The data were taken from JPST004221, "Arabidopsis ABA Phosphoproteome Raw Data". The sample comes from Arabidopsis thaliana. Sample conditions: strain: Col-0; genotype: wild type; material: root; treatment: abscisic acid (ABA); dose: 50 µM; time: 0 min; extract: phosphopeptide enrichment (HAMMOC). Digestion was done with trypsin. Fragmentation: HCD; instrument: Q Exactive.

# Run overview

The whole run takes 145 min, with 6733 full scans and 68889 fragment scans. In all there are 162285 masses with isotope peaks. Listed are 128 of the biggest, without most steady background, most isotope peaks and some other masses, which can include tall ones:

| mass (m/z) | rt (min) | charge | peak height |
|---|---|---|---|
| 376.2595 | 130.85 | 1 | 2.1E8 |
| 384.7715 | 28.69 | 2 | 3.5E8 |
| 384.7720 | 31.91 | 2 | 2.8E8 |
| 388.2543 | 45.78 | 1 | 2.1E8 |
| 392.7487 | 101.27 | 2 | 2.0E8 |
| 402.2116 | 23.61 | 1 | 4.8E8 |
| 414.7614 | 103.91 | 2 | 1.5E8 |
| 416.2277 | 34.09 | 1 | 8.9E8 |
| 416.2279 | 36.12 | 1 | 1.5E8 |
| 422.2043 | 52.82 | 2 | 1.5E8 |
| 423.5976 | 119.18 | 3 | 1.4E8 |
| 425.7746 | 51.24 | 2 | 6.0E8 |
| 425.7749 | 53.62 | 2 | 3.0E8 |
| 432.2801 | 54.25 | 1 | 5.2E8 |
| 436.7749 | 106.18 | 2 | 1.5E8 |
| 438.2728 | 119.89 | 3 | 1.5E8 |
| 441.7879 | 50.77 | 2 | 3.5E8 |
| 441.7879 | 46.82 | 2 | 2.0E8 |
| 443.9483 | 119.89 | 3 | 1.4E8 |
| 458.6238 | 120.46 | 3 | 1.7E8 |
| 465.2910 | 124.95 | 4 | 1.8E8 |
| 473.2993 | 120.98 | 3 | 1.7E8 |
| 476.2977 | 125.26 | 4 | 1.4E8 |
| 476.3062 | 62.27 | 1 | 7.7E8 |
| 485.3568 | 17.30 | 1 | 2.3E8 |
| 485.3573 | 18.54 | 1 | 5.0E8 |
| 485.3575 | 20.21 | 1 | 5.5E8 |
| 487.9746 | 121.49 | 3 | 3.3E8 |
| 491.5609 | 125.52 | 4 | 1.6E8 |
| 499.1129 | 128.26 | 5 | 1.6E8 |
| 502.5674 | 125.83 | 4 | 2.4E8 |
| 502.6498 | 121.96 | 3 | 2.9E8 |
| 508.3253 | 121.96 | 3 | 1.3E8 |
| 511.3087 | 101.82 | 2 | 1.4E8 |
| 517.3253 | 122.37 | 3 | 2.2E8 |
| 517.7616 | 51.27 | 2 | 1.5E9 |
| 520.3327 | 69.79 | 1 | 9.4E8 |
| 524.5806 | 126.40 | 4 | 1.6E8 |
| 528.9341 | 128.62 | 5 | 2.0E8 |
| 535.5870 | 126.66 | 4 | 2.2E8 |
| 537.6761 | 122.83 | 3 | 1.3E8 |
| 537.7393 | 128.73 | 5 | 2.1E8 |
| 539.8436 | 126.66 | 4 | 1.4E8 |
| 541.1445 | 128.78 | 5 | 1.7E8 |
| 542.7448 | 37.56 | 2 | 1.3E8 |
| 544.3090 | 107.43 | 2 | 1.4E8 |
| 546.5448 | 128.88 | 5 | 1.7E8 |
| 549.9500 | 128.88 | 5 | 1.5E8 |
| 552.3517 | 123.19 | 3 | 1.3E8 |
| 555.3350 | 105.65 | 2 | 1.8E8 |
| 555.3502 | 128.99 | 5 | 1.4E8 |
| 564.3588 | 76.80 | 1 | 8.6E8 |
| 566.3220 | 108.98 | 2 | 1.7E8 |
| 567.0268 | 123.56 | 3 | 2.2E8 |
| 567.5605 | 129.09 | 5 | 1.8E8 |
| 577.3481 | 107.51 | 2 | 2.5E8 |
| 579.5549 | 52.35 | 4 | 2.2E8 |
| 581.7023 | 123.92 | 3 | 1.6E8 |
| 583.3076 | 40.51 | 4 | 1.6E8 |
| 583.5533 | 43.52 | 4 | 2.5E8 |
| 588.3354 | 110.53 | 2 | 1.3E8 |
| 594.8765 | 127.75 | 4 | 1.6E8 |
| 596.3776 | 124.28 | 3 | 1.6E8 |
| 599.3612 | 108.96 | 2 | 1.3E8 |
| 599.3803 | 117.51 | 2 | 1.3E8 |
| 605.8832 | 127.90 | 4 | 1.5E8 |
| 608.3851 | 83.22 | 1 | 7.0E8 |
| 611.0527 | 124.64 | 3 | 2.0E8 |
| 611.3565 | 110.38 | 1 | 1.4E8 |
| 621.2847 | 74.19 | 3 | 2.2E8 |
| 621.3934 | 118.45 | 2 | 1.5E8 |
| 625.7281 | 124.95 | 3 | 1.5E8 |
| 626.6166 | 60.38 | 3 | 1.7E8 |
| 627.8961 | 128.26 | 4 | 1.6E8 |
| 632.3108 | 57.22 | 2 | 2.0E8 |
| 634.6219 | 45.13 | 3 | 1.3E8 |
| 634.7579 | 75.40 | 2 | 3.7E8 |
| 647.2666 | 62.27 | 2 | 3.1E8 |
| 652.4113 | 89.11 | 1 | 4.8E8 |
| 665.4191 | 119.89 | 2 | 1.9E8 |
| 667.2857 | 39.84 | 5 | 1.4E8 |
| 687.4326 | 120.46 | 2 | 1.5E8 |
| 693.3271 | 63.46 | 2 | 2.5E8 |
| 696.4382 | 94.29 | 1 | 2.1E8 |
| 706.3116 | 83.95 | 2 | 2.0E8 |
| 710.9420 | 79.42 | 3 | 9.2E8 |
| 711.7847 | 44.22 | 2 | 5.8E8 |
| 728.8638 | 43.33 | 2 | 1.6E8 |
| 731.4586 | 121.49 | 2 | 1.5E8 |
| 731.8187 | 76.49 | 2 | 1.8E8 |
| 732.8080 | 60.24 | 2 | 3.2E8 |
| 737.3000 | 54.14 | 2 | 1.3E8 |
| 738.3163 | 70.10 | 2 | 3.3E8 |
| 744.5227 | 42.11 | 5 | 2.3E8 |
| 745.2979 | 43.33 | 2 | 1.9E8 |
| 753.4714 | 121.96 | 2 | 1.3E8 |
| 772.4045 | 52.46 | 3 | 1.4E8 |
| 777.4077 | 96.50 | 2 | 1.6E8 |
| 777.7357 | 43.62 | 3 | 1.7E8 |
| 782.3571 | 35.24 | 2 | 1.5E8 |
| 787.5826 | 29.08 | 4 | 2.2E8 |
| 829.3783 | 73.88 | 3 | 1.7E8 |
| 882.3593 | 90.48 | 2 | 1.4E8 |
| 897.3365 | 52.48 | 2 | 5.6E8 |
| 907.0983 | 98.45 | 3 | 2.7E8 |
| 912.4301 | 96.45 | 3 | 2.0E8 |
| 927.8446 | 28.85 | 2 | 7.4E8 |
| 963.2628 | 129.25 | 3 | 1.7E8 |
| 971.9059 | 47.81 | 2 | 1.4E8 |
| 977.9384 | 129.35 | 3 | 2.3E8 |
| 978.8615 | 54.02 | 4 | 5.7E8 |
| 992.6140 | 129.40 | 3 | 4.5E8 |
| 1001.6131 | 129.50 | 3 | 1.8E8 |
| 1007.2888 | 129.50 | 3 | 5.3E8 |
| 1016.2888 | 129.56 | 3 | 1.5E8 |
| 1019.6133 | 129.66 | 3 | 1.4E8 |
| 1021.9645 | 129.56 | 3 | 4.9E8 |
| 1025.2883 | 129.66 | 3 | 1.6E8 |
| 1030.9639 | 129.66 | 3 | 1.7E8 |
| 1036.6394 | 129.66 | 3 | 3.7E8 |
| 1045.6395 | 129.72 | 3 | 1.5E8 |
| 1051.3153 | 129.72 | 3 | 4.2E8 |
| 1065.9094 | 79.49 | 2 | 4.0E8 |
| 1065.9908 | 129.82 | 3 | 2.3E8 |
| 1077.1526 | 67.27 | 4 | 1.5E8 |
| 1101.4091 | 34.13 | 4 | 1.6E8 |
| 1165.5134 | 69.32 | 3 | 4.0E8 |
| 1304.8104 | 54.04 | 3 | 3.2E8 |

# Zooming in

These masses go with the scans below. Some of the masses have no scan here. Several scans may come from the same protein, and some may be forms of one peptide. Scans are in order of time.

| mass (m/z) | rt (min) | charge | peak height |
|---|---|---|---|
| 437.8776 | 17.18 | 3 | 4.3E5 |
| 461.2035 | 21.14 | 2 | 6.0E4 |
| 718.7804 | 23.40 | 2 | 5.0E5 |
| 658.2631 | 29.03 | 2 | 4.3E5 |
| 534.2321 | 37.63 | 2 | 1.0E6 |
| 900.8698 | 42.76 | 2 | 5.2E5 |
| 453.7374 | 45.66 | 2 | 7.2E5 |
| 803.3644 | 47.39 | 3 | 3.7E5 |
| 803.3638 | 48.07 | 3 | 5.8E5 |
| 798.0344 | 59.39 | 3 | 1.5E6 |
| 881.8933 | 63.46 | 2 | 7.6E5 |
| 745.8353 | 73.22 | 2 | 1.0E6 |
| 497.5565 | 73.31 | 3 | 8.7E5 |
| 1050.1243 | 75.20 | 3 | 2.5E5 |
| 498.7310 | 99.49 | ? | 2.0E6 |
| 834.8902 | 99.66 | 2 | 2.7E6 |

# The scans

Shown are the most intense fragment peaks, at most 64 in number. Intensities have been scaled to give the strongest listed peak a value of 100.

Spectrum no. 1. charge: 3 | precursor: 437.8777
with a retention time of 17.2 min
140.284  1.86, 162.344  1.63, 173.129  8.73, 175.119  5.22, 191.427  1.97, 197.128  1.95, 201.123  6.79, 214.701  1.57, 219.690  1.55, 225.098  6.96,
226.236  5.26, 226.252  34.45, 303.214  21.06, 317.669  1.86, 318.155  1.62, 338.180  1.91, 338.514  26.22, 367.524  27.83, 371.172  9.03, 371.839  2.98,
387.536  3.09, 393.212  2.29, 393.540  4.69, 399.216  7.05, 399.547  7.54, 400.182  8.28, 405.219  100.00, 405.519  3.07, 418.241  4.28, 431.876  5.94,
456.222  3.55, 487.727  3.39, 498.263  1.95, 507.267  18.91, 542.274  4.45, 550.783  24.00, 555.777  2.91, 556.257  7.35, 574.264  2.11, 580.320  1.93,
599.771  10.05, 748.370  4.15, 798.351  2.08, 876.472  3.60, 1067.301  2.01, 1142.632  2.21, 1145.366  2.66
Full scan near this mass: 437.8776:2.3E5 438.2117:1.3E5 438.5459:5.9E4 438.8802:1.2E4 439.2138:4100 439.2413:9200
Explained peaks: y1 at 175.119 | y2 at 303.214 | y3 at 418.241 | y7^2+ at 487.727 | y8^2+ at 556.257 | y8^3+ at 371.172 | y9^2+ at 599.771 | y9^3+ at 400.182 | b2 at 201.123 | b3 at 338.180 | b5 at 580.320 | y5-H3PO4^2+ at 317.669 | y6-H3PO4 at 748.370 | y7-H3PO4 at 876.472 | y8-H3PO4^2+ at 507.267 | y9-H3PO4^2+ at 550.783 | b8-H3PO4^2+ at 456.222 | a2 at 173.129 | prec-H3PO4^3+ at 405.219 | prec-H2O^3+ at 431.876 | internal-SH at 225.098
Assignment: LSHKNS(+79.97)FDKR
Chance of being right: 99%

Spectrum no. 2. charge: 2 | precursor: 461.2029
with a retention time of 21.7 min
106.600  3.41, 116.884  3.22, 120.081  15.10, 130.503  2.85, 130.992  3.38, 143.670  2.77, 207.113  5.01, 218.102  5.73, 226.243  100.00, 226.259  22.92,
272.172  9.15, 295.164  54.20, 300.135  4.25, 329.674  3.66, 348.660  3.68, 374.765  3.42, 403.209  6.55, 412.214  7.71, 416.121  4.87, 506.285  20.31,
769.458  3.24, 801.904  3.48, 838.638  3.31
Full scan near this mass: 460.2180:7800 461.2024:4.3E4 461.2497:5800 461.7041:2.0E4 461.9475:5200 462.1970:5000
Explained peaks: y2 at 272.172 | y4 at 506.285 | b3 at 416.121 | y5-H3PO4^2+ at 295.164 | a2 at 207.113 | prec-H3PO4^2+ at 412.214 | imm F at 120.081
Assignment: FST(+79.97)PHPR
Chance of being right: 70%
Could also be: FS(+79.97)TPHPR 10%

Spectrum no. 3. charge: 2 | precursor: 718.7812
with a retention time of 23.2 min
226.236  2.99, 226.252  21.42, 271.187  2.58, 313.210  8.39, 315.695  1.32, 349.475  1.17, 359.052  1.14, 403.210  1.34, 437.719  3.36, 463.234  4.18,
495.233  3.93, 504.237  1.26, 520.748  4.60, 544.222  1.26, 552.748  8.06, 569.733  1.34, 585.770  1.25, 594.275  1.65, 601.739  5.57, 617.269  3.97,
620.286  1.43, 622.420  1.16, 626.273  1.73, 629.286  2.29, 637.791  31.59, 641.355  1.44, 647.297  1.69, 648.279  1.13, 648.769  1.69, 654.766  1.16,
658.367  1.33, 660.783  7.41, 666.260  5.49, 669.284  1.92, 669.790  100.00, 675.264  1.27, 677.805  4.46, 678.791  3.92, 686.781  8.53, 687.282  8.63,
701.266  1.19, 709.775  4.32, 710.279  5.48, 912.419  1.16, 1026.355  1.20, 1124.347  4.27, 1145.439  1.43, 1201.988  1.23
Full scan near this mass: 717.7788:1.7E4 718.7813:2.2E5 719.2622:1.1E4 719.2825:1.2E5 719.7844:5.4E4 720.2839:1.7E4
Explained peaks: y9 at 1124.347 | b2 at 313.210 | b5 at 658.367 | b6^2+ at 403.210 | b8^2+ at 544.222 | b9^2+ at 601.739 | b10^2+ at 666.260 | y9-H3PO4 at 1026.355 | b5-NH3 at 641.355 | b7-H3PO4^2+ at 437.719 | b8-H3PO4^2+ at 495.233 | b9-H3PO4^2+ at 552.748 | b10-H3PO4^2+ at 617.269 | prec-H3PO4^2+ at 669.790 | prec-CH4SO^2+ at 686.781 | prec-H2O^2+ at 709.775 | prec-CH4SO^2+ iso1 at 687.282 | prec-H2O^2+ iso1 at 710.279
Assignment: RRPTFM(+15.99)S(+79.97)DDES
Chance of being right: 90%

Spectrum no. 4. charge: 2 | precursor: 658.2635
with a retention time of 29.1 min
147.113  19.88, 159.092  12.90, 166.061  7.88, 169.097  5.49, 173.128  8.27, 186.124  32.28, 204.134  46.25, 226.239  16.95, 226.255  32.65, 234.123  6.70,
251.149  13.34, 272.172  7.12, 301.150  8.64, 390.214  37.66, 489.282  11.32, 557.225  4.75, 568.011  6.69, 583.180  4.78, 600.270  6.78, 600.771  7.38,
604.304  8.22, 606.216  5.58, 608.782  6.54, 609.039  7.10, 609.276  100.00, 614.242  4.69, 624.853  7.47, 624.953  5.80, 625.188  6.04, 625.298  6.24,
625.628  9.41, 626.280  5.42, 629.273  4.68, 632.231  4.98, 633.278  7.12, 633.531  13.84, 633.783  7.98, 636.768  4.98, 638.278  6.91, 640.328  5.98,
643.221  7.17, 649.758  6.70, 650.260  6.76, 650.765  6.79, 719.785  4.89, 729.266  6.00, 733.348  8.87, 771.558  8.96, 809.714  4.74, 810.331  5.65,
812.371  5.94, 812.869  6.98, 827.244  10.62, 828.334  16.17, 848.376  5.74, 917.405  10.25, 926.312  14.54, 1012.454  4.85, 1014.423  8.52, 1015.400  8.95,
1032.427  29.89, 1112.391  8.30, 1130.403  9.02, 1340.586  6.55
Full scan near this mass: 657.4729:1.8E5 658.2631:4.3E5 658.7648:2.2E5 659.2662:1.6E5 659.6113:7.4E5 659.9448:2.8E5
Explained peaks: y1 at 147.113 | y2 at 204.134 | y3 at 390.214 | y4 at 489.282 | y5 at 604.304 | y6 at 733.348 | y7 at 848.376 | y9 at 1130.403 | b2 at 186.124 | b3 at 301.150 | b5 at 583.180 | b7 at 827.244 | b8 at 926.312 | b9 at 1112.391 | y8-H3PO4 at 917.405 | y9-H3PO4 at 1032.427 | b2-NH3 at 169.097 | b6-H3PO4 at 614.242 | b7-H3PO4 at 729.266 | b8-H3PO4 at 828.334 | b9-H3PO4 at 1014.423 | prec-H3PO4^2+ at 609.276 | imm W at 159.092
Assignment: GKDS(+79.97)DEDVWGK
Chance of being right: 99%

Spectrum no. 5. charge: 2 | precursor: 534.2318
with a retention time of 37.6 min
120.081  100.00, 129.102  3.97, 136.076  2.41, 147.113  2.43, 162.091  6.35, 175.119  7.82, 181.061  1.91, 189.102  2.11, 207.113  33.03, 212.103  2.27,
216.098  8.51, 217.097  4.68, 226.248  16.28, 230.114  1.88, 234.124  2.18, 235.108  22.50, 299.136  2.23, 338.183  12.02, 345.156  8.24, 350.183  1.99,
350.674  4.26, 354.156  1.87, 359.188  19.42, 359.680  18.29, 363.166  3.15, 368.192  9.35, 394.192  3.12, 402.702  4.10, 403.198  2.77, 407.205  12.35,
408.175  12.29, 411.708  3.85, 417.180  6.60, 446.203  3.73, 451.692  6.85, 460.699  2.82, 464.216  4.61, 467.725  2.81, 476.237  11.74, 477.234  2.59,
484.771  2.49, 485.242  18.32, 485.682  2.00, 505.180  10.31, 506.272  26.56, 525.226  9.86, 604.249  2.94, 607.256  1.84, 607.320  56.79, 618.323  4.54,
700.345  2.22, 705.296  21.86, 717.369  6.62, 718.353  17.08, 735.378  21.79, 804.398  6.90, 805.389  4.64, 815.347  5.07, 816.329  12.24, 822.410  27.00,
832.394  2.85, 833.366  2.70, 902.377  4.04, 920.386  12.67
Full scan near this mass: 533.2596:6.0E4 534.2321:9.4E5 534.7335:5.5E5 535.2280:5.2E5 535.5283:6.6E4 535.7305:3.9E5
Explained peaks: y1 at 175.119 | y2 at 338.183 | y3 at 505.180 | y4 at 604.249 | y5 at 705.296 | y6^2+ at 417.180 | y7 at 920.386 | y7^2+ at 460.699 | b2 at 235.108 | b3 at 363.166 | b4 at 464.216 | y3-H3PO4 at 407.205 | y4-H3PO4 at 506.272 | y5-H3PO4 at 607.320 | y6-H3PO4 at 735.378 | y6-H2O at 815.347 | y6-NH3 at 816.329 | y6-H3PO4^2+ at 368.192 | y6-H2O^2+ at 408.175 | y7-H3PO4 at 822.410 | y7-H2O at 902.377 | y7-H3PO4^2+ at 411.708 | y7-H2O^2+ at 451.692 | b2-H2O at 217.097 | b3-H2O at 345.156 | b4-H2O at 446.203 | a2 at 207.113 | prec-H3PO4^2+ at 485.242 | prec-H2O^2+ at 525.226 | internal-QT-H2O at 212.103 | internal-SQ at 216.098 | internal-QT at 230.114 | imm F at 120.081 | imm Y at 136.076
Assignment: FSQTVS(+79.97)YR
Chance of being right: 99%

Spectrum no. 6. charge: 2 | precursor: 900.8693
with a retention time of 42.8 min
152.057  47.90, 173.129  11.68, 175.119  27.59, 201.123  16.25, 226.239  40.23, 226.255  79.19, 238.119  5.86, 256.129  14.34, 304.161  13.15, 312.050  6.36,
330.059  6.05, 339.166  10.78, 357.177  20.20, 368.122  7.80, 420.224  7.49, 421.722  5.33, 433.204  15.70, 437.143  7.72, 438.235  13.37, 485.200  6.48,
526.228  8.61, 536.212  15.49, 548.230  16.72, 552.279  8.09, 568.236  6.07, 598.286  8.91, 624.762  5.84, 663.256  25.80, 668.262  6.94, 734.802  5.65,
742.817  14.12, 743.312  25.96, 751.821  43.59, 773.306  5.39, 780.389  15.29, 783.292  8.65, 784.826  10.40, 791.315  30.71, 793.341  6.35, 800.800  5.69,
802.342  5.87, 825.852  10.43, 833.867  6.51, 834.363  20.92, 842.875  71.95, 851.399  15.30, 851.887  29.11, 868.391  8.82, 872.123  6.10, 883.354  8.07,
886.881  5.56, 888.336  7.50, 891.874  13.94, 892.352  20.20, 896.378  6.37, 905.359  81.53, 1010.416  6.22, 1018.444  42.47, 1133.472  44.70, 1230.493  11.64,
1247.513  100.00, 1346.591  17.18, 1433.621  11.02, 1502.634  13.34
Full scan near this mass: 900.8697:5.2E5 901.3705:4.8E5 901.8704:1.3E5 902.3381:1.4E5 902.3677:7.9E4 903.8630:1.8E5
Explained peaks: y1 at 175.119 | y2 at 304.161 | y3 at 433.204 | y4 at 548.230 | y5 at 663.256 | y6 at 791.315 | y7 at 905.359 | y8 at 1018.444 | y9 at 1133.472 | y10 at 1247.513 | y11 at 1346.591 | y12 at 1433.621 | b2 at 201.123 | b3 at 368.122 | b6 at 668.262 | b7 at 783.292 | b8 at 896.378 | b9 at 1010.416 | y6-H2O at 773.306 | y7-NH3 at 888.336 | y10-NH3 at 1230.493 | y13-H3PO4 at 1502.634 | y13-H3PO4^2+ at 751.821 | y14-H3PO4^2+ at 802.342 | b4-H3PO4 at 357.177 | b4-H2O at 437.143 | b5-H2O at 536.212 | a2 at 173.129 | prec-H3PO4^2+ at 851.887 | prec-NH3^2+ at 892.352
Assignment: VTS(+79.97)SVNDLNQDDEER
Chance of being right: 95%

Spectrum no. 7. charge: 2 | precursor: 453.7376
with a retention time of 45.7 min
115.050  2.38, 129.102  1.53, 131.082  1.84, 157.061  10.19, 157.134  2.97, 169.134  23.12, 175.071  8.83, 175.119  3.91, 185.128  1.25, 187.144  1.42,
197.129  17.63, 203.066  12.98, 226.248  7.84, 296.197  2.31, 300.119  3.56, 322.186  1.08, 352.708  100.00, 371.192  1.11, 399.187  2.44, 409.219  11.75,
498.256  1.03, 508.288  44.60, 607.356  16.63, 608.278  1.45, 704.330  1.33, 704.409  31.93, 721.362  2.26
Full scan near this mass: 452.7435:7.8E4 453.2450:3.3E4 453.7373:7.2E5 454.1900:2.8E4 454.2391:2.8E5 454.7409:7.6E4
Explained peaks: y1 at 175.119 | y2 at 322.186 | y3 at 409.219 | y4 at 508.288 | y5 at 607.356 | y6 at 704.409 | y6^2+ at 352.708 | b2 at 203.066 | b3 at 300.119 | b4 at 399.187 | b5 at 498.256 | a2 at 175.071 | a4 at 371.192 | internal-PV-CO at 169.134 | internal-PV at 197.129 | internal-PVV at 296.197
Assignment: SDPVVSFR
Chance of being right: 99%

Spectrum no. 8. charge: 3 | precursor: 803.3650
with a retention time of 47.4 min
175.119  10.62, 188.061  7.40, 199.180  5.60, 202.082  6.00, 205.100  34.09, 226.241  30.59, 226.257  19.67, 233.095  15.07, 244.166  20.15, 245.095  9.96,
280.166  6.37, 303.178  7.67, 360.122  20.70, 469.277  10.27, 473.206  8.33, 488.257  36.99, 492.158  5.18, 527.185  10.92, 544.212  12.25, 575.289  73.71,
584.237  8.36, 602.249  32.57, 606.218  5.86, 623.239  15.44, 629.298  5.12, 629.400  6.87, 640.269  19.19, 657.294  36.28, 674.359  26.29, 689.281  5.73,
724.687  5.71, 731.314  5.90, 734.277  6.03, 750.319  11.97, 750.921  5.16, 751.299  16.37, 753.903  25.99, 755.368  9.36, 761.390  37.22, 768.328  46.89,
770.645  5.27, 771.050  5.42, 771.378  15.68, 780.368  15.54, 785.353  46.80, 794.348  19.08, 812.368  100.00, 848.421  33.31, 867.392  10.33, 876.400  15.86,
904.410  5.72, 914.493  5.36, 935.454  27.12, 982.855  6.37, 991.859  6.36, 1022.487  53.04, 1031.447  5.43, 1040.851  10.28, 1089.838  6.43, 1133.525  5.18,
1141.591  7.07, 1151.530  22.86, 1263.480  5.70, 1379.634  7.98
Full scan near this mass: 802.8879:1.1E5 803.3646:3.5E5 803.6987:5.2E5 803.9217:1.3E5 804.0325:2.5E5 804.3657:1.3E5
Explained peaks: y1 at 175.119 | y2 at 303.178 | y4 at 488.257 | y5 at 575.289 | y6 at 674.359 | y7 at 761.390 | y8 at 848.421 | y9 at 935.454 | y10 at 1022.487 | y11 at 1151.530 | y13 at 1379.634 | y15^2+ at 812.368 | y16^2+ at 876.400 | b2 at 202.082 | b5 at 544.212 | b6 at 657.294 | b7 at 785.353 | y11-H2O at 1133.525 | y15-CH4SO^2+ at 780.368 | y16-H2O^2+ at 867.392 | b5-NH3 at 527.185 | b6-NH3 at 640.269 | b7-NH3 at 768.328 | a6 at 629.298 | internal-PM(+15.99) at 245.095 | internal-PM(+15.99)D at 360.122 | internal-PM(+15.99)DL at 473.206 | internal-PM(+15.99)DLE at 602.249 | internal-PM(+15.99)DLES at 689.281
Assignment: SNNNNIQPM(+15.99)DLESSSSVSGQQR
Chance of being right: 99%

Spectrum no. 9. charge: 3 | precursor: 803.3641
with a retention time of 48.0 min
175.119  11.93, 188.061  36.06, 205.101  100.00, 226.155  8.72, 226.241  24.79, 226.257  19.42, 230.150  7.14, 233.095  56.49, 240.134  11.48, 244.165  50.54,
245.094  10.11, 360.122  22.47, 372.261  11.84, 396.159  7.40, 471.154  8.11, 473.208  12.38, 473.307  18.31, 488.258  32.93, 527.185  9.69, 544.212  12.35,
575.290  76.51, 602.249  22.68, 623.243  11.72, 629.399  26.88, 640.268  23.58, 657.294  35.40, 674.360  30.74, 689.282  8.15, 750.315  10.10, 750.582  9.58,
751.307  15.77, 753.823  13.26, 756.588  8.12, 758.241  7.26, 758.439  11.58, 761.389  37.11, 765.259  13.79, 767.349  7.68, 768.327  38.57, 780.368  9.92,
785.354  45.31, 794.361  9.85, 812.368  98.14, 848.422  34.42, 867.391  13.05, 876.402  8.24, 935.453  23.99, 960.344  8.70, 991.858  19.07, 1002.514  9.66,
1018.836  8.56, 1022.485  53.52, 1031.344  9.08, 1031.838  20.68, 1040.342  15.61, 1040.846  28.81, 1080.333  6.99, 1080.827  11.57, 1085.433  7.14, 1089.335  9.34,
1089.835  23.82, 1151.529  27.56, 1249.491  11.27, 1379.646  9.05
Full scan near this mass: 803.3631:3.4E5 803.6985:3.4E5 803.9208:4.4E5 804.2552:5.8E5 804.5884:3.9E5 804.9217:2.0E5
The same precursor as scan 8. Recurring here: scan 8's y7, y8, y9, y10, y11, y13, y15^2+ and y16^2+.
Explained peaks: y1 at 175.119 | y4 at 488.258 | y5 at 575.290 | y6 at 674.360 | y7 at 761.389 | y8 at 848.422 | y9 at 935.453 | y10 at 1022.485 | y11 at 1151.529 | y13 at 1379.646 | y15^2+ at 812.368 | y16^2+ at 876.402 | b5 at 544.212 | b6 at 657.294 | b7 at 785.354 | y15-CH4SO^2+ at 780.368 | y16-H2O^2+ at 867.391 | b5-NH3 at 527.185 | b6-NH3 at 640.268 | b7-H2O at 767.349 | b7-NH3 at 768.327 | internal-PM(+15.99) at 245.094 | internal-PM(+15.99)D at 360.122 | internal-PM(+15.99)DL at 473.208 | internal-PM(+15.99)DLE at 602.249 | internal-PM(+15.99)DLES at 689.282
Assignment: SNNNNIQPM(+15.99)DLESSSSVSGQQR
Chance of being right: 99%

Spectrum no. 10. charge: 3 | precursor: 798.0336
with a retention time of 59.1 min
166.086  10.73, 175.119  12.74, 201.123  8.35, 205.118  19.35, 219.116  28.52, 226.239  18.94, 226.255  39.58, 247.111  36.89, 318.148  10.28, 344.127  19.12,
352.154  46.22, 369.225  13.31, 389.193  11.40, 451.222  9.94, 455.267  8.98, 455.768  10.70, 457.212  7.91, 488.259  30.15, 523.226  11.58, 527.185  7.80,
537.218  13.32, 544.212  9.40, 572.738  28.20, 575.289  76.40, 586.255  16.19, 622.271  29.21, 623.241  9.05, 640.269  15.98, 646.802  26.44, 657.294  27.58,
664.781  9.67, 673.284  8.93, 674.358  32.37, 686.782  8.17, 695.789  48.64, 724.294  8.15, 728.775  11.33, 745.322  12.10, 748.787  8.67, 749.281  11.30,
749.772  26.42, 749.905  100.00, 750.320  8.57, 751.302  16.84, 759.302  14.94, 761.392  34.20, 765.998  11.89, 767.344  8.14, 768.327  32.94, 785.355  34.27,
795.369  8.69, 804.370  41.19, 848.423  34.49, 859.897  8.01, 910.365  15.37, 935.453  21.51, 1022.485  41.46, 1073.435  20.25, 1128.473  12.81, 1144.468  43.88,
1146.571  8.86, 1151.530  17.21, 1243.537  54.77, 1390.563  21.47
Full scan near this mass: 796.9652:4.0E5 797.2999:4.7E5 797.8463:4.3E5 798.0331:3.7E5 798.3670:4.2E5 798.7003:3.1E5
Against scan 9, this peptide measures about 15.99 Da lighter. Recurring here: that scan's y4, y5, y6, y7, y8, y9, y10 and y11. Moved by the same mass, divided by the ion's charge: scan 9's y15^2+ to 804.370.
Explained peaks: y1 at 175.119 | y4 at 488.259 | y5 at 575.289 | y6 at 674.358 | y7 at 761.392 | y8 at 848.423 | y9 at 935.453 | y10 at 1022.485 | y11 at 1151.530 | y15^2+ at 804.370 | b5 at 544.212 | b6 at 657.294 | b7 at 785.355 | b10 at 1128.473 | y15-H2O^2+ at 795.369 | b5-NH3 at 527.185 | b6-NH3 at 640.269 | b7-H2O at 767.344 | b7-NH3 at 768.327 | internal-PMD at 344.127 | internal-PMDL at 457.212 | internal-PMDLE at 586.255 | internal-PMDLES at 673.284
Assignment: SNNNNIQPMDLESSSSVSGQQR
Chance of being right: 99%

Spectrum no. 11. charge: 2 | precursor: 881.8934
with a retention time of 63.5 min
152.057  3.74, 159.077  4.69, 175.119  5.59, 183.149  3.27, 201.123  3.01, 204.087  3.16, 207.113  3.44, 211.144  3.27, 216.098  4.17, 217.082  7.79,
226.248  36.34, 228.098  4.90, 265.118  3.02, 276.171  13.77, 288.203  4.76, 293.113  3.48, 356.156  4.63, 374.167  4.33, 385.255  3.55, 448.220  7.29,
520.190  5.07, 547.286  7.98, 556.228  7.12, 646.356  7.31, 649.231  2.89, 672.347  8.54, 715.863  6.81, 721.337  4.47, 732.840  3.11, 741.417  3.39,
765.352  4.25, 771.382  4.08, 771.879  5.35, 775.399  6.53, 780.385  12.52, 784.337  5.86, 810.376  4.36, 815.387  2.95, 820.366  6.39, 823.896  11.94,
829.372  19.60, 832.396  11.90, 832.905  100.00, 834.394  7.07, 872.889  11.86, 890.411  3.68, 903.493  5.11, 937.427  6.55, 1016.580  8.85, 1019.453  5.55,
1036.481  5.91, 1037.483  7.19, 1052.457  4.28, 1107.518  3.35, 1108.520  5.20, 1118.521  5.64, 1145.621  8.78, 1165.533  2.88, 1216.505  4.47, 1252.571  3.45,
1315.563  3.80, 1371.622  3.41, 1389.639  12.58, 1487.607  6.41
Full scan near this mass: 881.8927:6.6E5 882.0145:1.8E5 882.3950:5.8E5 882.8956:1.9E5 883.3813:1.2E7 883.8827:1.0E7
Explained peaks: y10 at 1216.505 | y11 at 1315.563 | y13 at 1487.607 | b2 at 276.171 | b4 at 448.220 | b5 at 547.286 | b6 at 646.356 | b7 at 775.399 | b8 at 903.493 | b9 at 1016.580 | b10 at 1145.621 | b12^2+ at 721.337 | b14^2+ at 829.372 | y2-H2O at 217.082 | y5-H3PO4 at 520.190 | y6-H3PO4 at 649.231 | y8-H3PO4 at 890.411 | y9-H3PO4 at 1019.453 | y10-H3PO4 at 1118.521 | y13-H3PO4 at 1389.639 | b12-H3PO4^2+ at 672.347 | b13-H3PO4^2+ at 715.863 | b14-H3PO4^2+ at 780.385 | b14-H2O^2+ at 820.366 | prec-H3PO4^2+ at 832.905 | prec-H2O^2+ at 872.889
Assignment: FKGDVVEKIES(+79.97)ESES
Chance of being right: 99%

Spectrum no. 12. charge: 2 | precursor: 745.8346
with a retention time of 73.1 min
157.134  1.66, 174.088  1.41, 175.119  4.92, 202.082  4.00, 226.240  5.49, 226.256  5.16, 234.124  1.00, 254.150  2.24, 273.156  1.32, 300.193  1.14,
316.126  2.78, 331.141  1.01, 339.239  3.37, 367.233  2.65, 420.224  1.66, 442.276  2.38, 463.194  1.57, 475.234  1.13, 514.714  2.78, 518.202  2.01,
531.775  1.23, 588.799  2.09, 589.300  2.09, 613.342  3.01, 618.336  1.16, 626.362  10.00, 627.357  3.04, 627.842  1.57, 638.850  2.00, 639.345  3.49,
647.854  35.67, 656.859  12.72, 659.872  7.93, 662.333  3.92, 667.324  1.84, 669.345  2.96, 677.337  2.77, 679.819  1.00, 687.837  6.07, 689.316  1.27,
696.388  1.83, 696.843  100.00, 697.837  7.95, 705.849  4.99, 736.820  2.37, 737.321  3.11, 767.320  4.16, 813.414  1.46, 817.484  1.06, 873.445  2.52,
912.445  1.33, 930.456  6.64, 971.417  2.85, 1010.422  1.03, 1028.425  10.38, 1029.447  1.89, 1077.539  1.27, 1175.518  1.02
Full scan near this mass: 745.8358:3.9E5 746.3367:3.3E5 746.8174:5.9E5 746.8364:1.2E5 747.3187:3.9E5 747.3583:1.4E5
Explained peaks: y1 at 175.119 | y4 at 442.276 | y6 at 626.362 | y8^2+ at 475.234 | y9^2+ at 531.775 | y10^2+ at 588.799 | y11^2+ at 662.333 | y11-H3PO4^2+ at 613.342 | b3-H3PO4 at 331.141 | b6-H3PO4 at 767.320 | prec-H3PO4^2+ at 696.843 | prec-H2O^2+ at 736.820 | prec-NH3^2+ at 737.321 | y10^2+ iso1 at 589.300
Assignment: S(+79.97)FNLRS(+79.97)PSGPIR
Chance of being right: 99%

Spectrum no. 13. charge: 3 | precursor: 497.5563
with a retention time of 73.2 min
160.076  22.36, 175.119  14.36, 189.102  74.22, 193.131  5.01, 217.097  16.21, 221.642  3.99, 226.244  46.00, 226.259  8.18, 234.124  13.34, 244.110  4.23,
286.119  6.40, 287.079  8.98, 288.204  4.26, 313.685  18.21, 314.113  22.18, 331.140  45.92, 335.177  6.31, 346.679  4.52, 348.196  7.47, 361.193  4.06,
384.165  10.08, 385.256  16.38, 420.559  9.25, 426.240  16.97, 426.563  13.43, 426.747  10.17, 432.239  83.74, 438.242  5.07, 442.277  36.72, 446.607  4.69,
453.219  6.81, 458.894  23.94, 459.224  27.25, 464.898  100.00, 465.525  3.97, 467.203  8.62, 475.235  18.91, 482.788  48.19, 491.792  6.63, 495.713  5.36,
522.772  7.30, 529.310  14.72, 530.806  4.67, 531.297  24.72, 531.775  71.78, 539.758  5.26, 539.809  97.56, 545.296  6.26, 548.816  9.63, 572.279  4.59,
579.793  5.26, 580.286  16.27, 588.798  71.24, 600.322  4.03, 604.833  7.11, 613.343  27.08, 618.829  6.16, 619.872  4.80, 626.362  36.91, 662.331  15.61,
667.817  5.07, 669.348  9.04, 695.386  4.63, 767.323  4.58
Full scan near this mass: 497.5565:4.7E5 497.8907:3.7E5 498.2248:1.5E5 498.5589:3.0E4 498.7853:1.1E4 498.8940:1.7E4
The same neutral mass as scan 12, in a different charge state and at about the same time. The peaks in common include scan 12's y1, y4, y6, y8^2+, y9^2+, y10^2+ and y11^2+.
Explained peaks: y1 at 175.119 | y2 at 288.204 | y3 at 385.256 | y3^2+ at 193.131 | y4 at 442.277 | y4^2+ at 221.642 | y5 at 529.310 | y6 at 626.362 | y6^2+ at 313.685 | y8^2+ at 475.235 | y9^2+ at 531.775 | y10^2+ at 588.798 | y11^2+ at 662.331 | y7-H3PO4 at 695.386 | y7-H3PO4^2+ at 348.196 | y9-H3PO4^2+ at 482.788 | y9-H2O^2+ at 522.772 | y10-H3PO4^2+ at 539.809 | y10-H2O^2+ at 579.793 | y10-NH3^2+ at 580.286 | y11-H3PO4^2+ at 613.343 | b2-H3PO4 at 217.097 | b3-H3PO4 at 331.140 | b5-H3PO4 at 600.322 | b6-H3PO4 at 767.323 | b6-H3PO4^2+ at 384.165 | a2 at 287.079 | prec-H3PO4^3+ at 464.898
Assignment: S(+79.97)FNLRS(+79.97)PSGPIR
Chance of being right: 99%

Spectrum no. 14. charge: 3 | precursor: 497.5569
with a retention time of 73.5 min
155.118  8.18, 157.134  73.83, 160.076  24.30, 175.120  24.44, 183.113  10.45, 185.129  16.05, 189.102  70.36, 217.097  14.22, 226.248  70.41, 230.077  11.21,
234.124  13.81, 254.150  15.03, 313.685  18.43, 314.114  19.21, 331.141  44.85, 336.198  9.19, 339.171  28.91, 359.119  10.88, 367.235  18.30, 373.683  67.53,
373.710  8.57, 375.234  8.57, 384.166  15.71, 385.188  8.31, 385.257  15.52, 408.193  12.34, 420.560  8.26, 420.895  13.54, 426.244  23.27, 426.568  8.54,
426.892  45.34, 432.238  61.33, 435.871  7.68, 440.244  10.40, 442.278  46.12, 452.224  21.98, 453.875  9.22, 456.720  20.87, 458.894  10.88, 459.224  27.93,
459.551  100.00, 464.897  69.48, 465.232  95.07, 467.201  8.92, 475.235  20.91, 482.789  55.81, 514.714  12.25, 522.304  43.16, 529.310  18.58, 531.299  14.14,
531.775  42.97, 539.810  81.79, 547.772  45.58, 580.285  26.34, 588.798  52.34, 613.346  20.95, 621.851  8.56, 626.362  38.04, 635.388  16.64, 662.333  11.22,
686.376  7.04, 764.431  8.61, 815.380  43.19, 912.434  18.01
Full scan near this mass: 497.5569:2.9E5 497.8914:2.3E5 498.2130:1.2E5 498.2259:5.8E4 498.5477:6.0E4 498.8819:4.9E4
Same precursor as scan 13 and at about the same time. The peaks in common include that scan's y4, y5, y6, y6^2+, y8^2+, y9^2+, y10^2+ and y11^2+.
Explained peaks: y1 at 175.120 | y3 at 385.257 | y4 at 442.278 | y5 at 529.310 | y6 at 626.362 | y6^2+ at 313.685 | y8^2+ at 475.235 | y9^2+ at 531.775 | y10^2+ at 588.798 | y11^2+ at 662.333 | y8-H3PO4^2+ at 426.244 | y9-H3PO4^2+ at 482.789 | y10-H3PO4^2+ at 539.810 | y10-NH3^2+ at 580.285 | y11-H3PO4^2+ at 613.346 | b2-H3PO4 at 217.097 | b3-H3PO4 at 331.141 | b6-H3PO4^2+ at 384.166 | prec-H3PO4^3+ at 464.897 | prec-H3PO4^3+ iso1 at 465.232
Assignment: S(+79.97)FNLRS(+79.97)PSGPIR
Chance of being right: 99%

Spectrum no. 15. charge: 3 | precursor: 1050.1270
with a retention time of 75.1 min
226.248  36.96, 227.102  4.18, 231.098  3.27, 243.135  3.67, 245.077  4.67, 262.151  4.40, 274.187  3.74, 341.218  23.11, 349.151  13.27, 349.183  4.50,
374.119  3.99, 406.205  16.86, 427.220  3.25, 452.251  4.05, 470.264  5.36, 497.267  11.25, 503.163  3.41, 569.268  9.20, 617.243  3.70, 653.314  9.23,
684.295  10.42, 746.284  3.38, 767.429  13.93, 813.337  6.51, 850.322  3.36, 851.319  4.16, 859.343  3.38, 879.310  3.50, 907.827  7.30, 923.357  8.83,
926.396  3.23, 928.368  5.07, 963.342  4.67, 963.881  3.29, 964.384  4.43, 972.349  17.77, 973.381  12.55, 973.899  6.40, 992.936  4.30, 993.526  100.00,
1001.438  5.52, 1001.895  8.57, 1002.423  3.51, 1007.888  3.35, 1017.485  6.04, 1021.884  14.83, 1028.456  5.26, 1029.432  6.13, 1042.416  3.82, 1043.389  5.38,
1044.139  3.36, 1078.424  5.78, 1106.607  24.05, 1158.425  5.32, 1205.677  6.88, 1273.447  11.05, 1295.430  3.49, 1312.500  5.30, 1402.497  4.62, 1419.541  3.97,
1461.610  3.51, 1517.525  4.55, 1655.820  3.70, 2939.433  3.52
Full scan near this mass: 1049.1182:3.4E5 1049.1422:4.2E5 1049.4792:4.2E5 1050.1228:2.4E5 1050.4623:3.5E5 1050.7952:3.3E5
Explained peaks: y3 at 341.218 | y4 at 470.264 | y7 at 767.429 | y9 at 993.526 | y9^2+ at 497.267 | y10 at 1106.607 | y11 at 1205.677 | b2 at 231.098 | b5 at 617.243 | b6 at 746.284 | b11 at 1312.500 | b14^2+ at 850.322 | b15^2+ at 907.827 | b16^2+ at 972.349 | b17^2+ at 1021.884 | b18^2+ at 1078.424 | y4-H2O at 452.251 | b9-H3PO4 at 1028.456 | b16-H3PO4^2+ at 923.357 | b16-H2O^2+ at 963.342 | b18-H3PO4^2+ at 1029.432 | internal-PE at 227.102 | internal-ED at 245.077 | internal-EED at 374.119 | internal-EPTV at 427.220 | internal-EEED at 503.163 | internal-PEPTVE at 653.314
Assignment: TEQEEEKT(+79.97)AGEEEEDEVIPEPTVEPPK
Chance of being right: 99%

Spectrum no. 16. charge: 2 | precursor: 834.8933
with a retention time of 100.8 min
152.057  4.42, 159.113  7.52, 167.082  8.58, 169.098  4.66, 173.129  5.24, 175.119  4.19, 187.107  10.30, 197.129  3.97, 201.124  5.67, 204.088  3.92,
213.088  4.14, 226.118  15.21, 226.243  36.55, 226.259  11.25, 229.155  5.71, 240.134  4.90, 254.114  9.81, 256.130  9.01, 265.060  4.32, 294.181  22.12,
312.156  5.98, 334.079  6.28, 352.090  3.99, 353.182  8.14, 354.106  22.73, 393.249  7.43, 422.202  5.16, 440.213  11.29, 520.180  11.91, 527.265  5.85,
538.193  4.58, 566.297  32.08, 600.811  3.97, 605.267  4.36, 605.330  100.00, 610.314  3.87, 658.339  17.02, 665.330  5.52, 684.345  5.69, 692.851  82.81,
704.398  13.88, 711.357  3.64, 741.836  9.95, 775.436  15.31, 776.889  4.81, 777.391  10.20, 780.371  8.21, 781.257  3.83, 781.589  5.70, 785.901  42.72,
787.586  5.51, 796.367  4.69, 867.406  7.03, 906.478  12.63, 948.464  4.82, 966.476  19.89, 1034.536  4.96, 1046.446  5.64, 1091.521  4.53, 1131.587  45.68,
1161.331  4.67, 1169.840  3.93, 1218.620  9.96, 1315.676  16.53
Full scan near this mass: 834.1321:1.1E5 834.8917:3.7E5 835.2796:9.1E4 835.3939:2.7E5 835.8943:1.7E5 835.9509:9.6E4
Explained peaks: y2 at 294.181 | y3 at 393.249 | y5 at 605.330 | y6 at 704.398 | y7 at 775.436 | y8 at 906.478 | y9 at 1034.536 | y10 at 1131.587 | y10^2+ at 566.297 | y11 at 1218.620 | y12 at 1315.676 | y12^2+ at 658.339 | y13^2+ at 741.836 | b2 at 187.107 | b3 at 354.106 | b5 at 538.193 | y11-H2O^2+ at 600.811 | y13-H3PO4^2+ at 692.851 | b2-H2O at 169.098 | b3-H3PO4 at 256.130 | b4-H3PO4 at 353.182 | b5-H3PO4 at 440.213 | b5-H2O at 520.180 | b7-H3PO4 at 665.330 | b8-H3PO4 at 796.367 | b9-H3PO4 at 867.406 | b10-H3PO4 at 966.476 | b10-H2O at 1046.446 | a2 at 159.113 | prec-H3PO4^2+ at 785.901 | internal-VP at 197.129 | internal-PD at 213.088 | internal-PQ at 226.118 | internal-S(+79.97)P at 265.060 | internal-VPD at 312.156 | internal-S(+79.97)PS-H2O at 334.079 | internal-S(+79.97)PS at 352.090 | internal-PQMAV at 527.265
Assignment: SVS(+79.97)PSPQMAVPDVFK
Chance of being right: 99%

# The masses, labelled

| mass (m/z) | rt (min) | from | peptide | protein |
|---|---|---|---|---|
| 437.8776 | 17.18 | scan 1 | LSHKNS(+79.97)FDKR | hypothetical protein (A0A178UNT9) |
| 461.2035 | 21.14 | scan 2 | FST(+79.97)PHPR (uncertain) | hypothetical protein (A0A178UNT9), if the peptide is right |
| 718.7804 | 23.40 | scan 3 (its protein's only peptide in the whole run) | RRPTFM(+15.99)S(+79.97)DDES | CAP-D3 (rests on one peptide) |
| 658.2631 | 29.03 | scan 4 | GKDS(+79.97)DEDVWGK | PLC4 |
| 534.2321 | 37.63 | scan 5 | FSQTVS(+79.97)YR | hypothetical protein (A0A178UNT9) |
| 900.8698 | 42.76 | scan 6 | VTS(+79.97)SVNDLNQDDEER | PLC4 |
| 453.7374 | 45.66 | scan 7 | SDPVVSFR | LOS1 |
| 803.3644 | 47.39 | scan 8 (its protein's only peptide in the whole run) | SNNNNIQPM(+15.99)DLESSSSVSGQQR | RBL4 (rests on one peptide) |
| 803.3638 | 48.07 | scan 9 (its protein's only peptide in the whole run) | SNNNNIQPM(+15.99)DLESSSSVSGQQR | RBL4 (rests on one peptide) |
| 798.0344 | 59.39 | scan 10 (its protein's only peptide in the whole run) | SNNNNIQPMDLESSSSVSGQQR | RBL4 (rests on one peptide) |
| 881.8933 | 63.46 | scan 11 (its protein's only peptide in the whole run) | FKGDVVEKIES(+79.97)ESES | RIBA1 (rests on one peptide) |
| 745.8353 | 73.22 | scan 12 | S(+79.97)FNLRS(+79.97)PSGPIR | hypothetical protein (A0A178UNT9) |
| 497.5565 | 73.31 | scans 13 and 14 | S(+79.97)FNLRS(+79.97)PSGPIR | hypothetical protein (A0A178UNT9) |
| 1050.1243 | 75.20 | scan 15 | TEQEEEKT(+79.97)AGEEEEDEVIPEPTVEPPK | PHS1 |
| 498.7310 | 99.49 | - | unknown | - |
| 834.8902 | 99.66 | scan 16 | SVS(+79.97)PSPQMAVPDVFK | hypothetical protein (A0A178UNT9) |

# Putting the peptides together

- Scans 1, 5, 12, 13, 14 and 16: 4 peptides of hypothetical protein (At5g58950, A0A178UNT9). These scans cover residues 14-21, 99-113 and 140-161 of its 525 residues. Scan 2 may belong here too.
- Scans 4 and 6: 2 peptides of Phosphoinositide phospholipase C 4 (PLC4, Q944C1). These scans cover residues 277-287 and 302-316 of its 597 residues.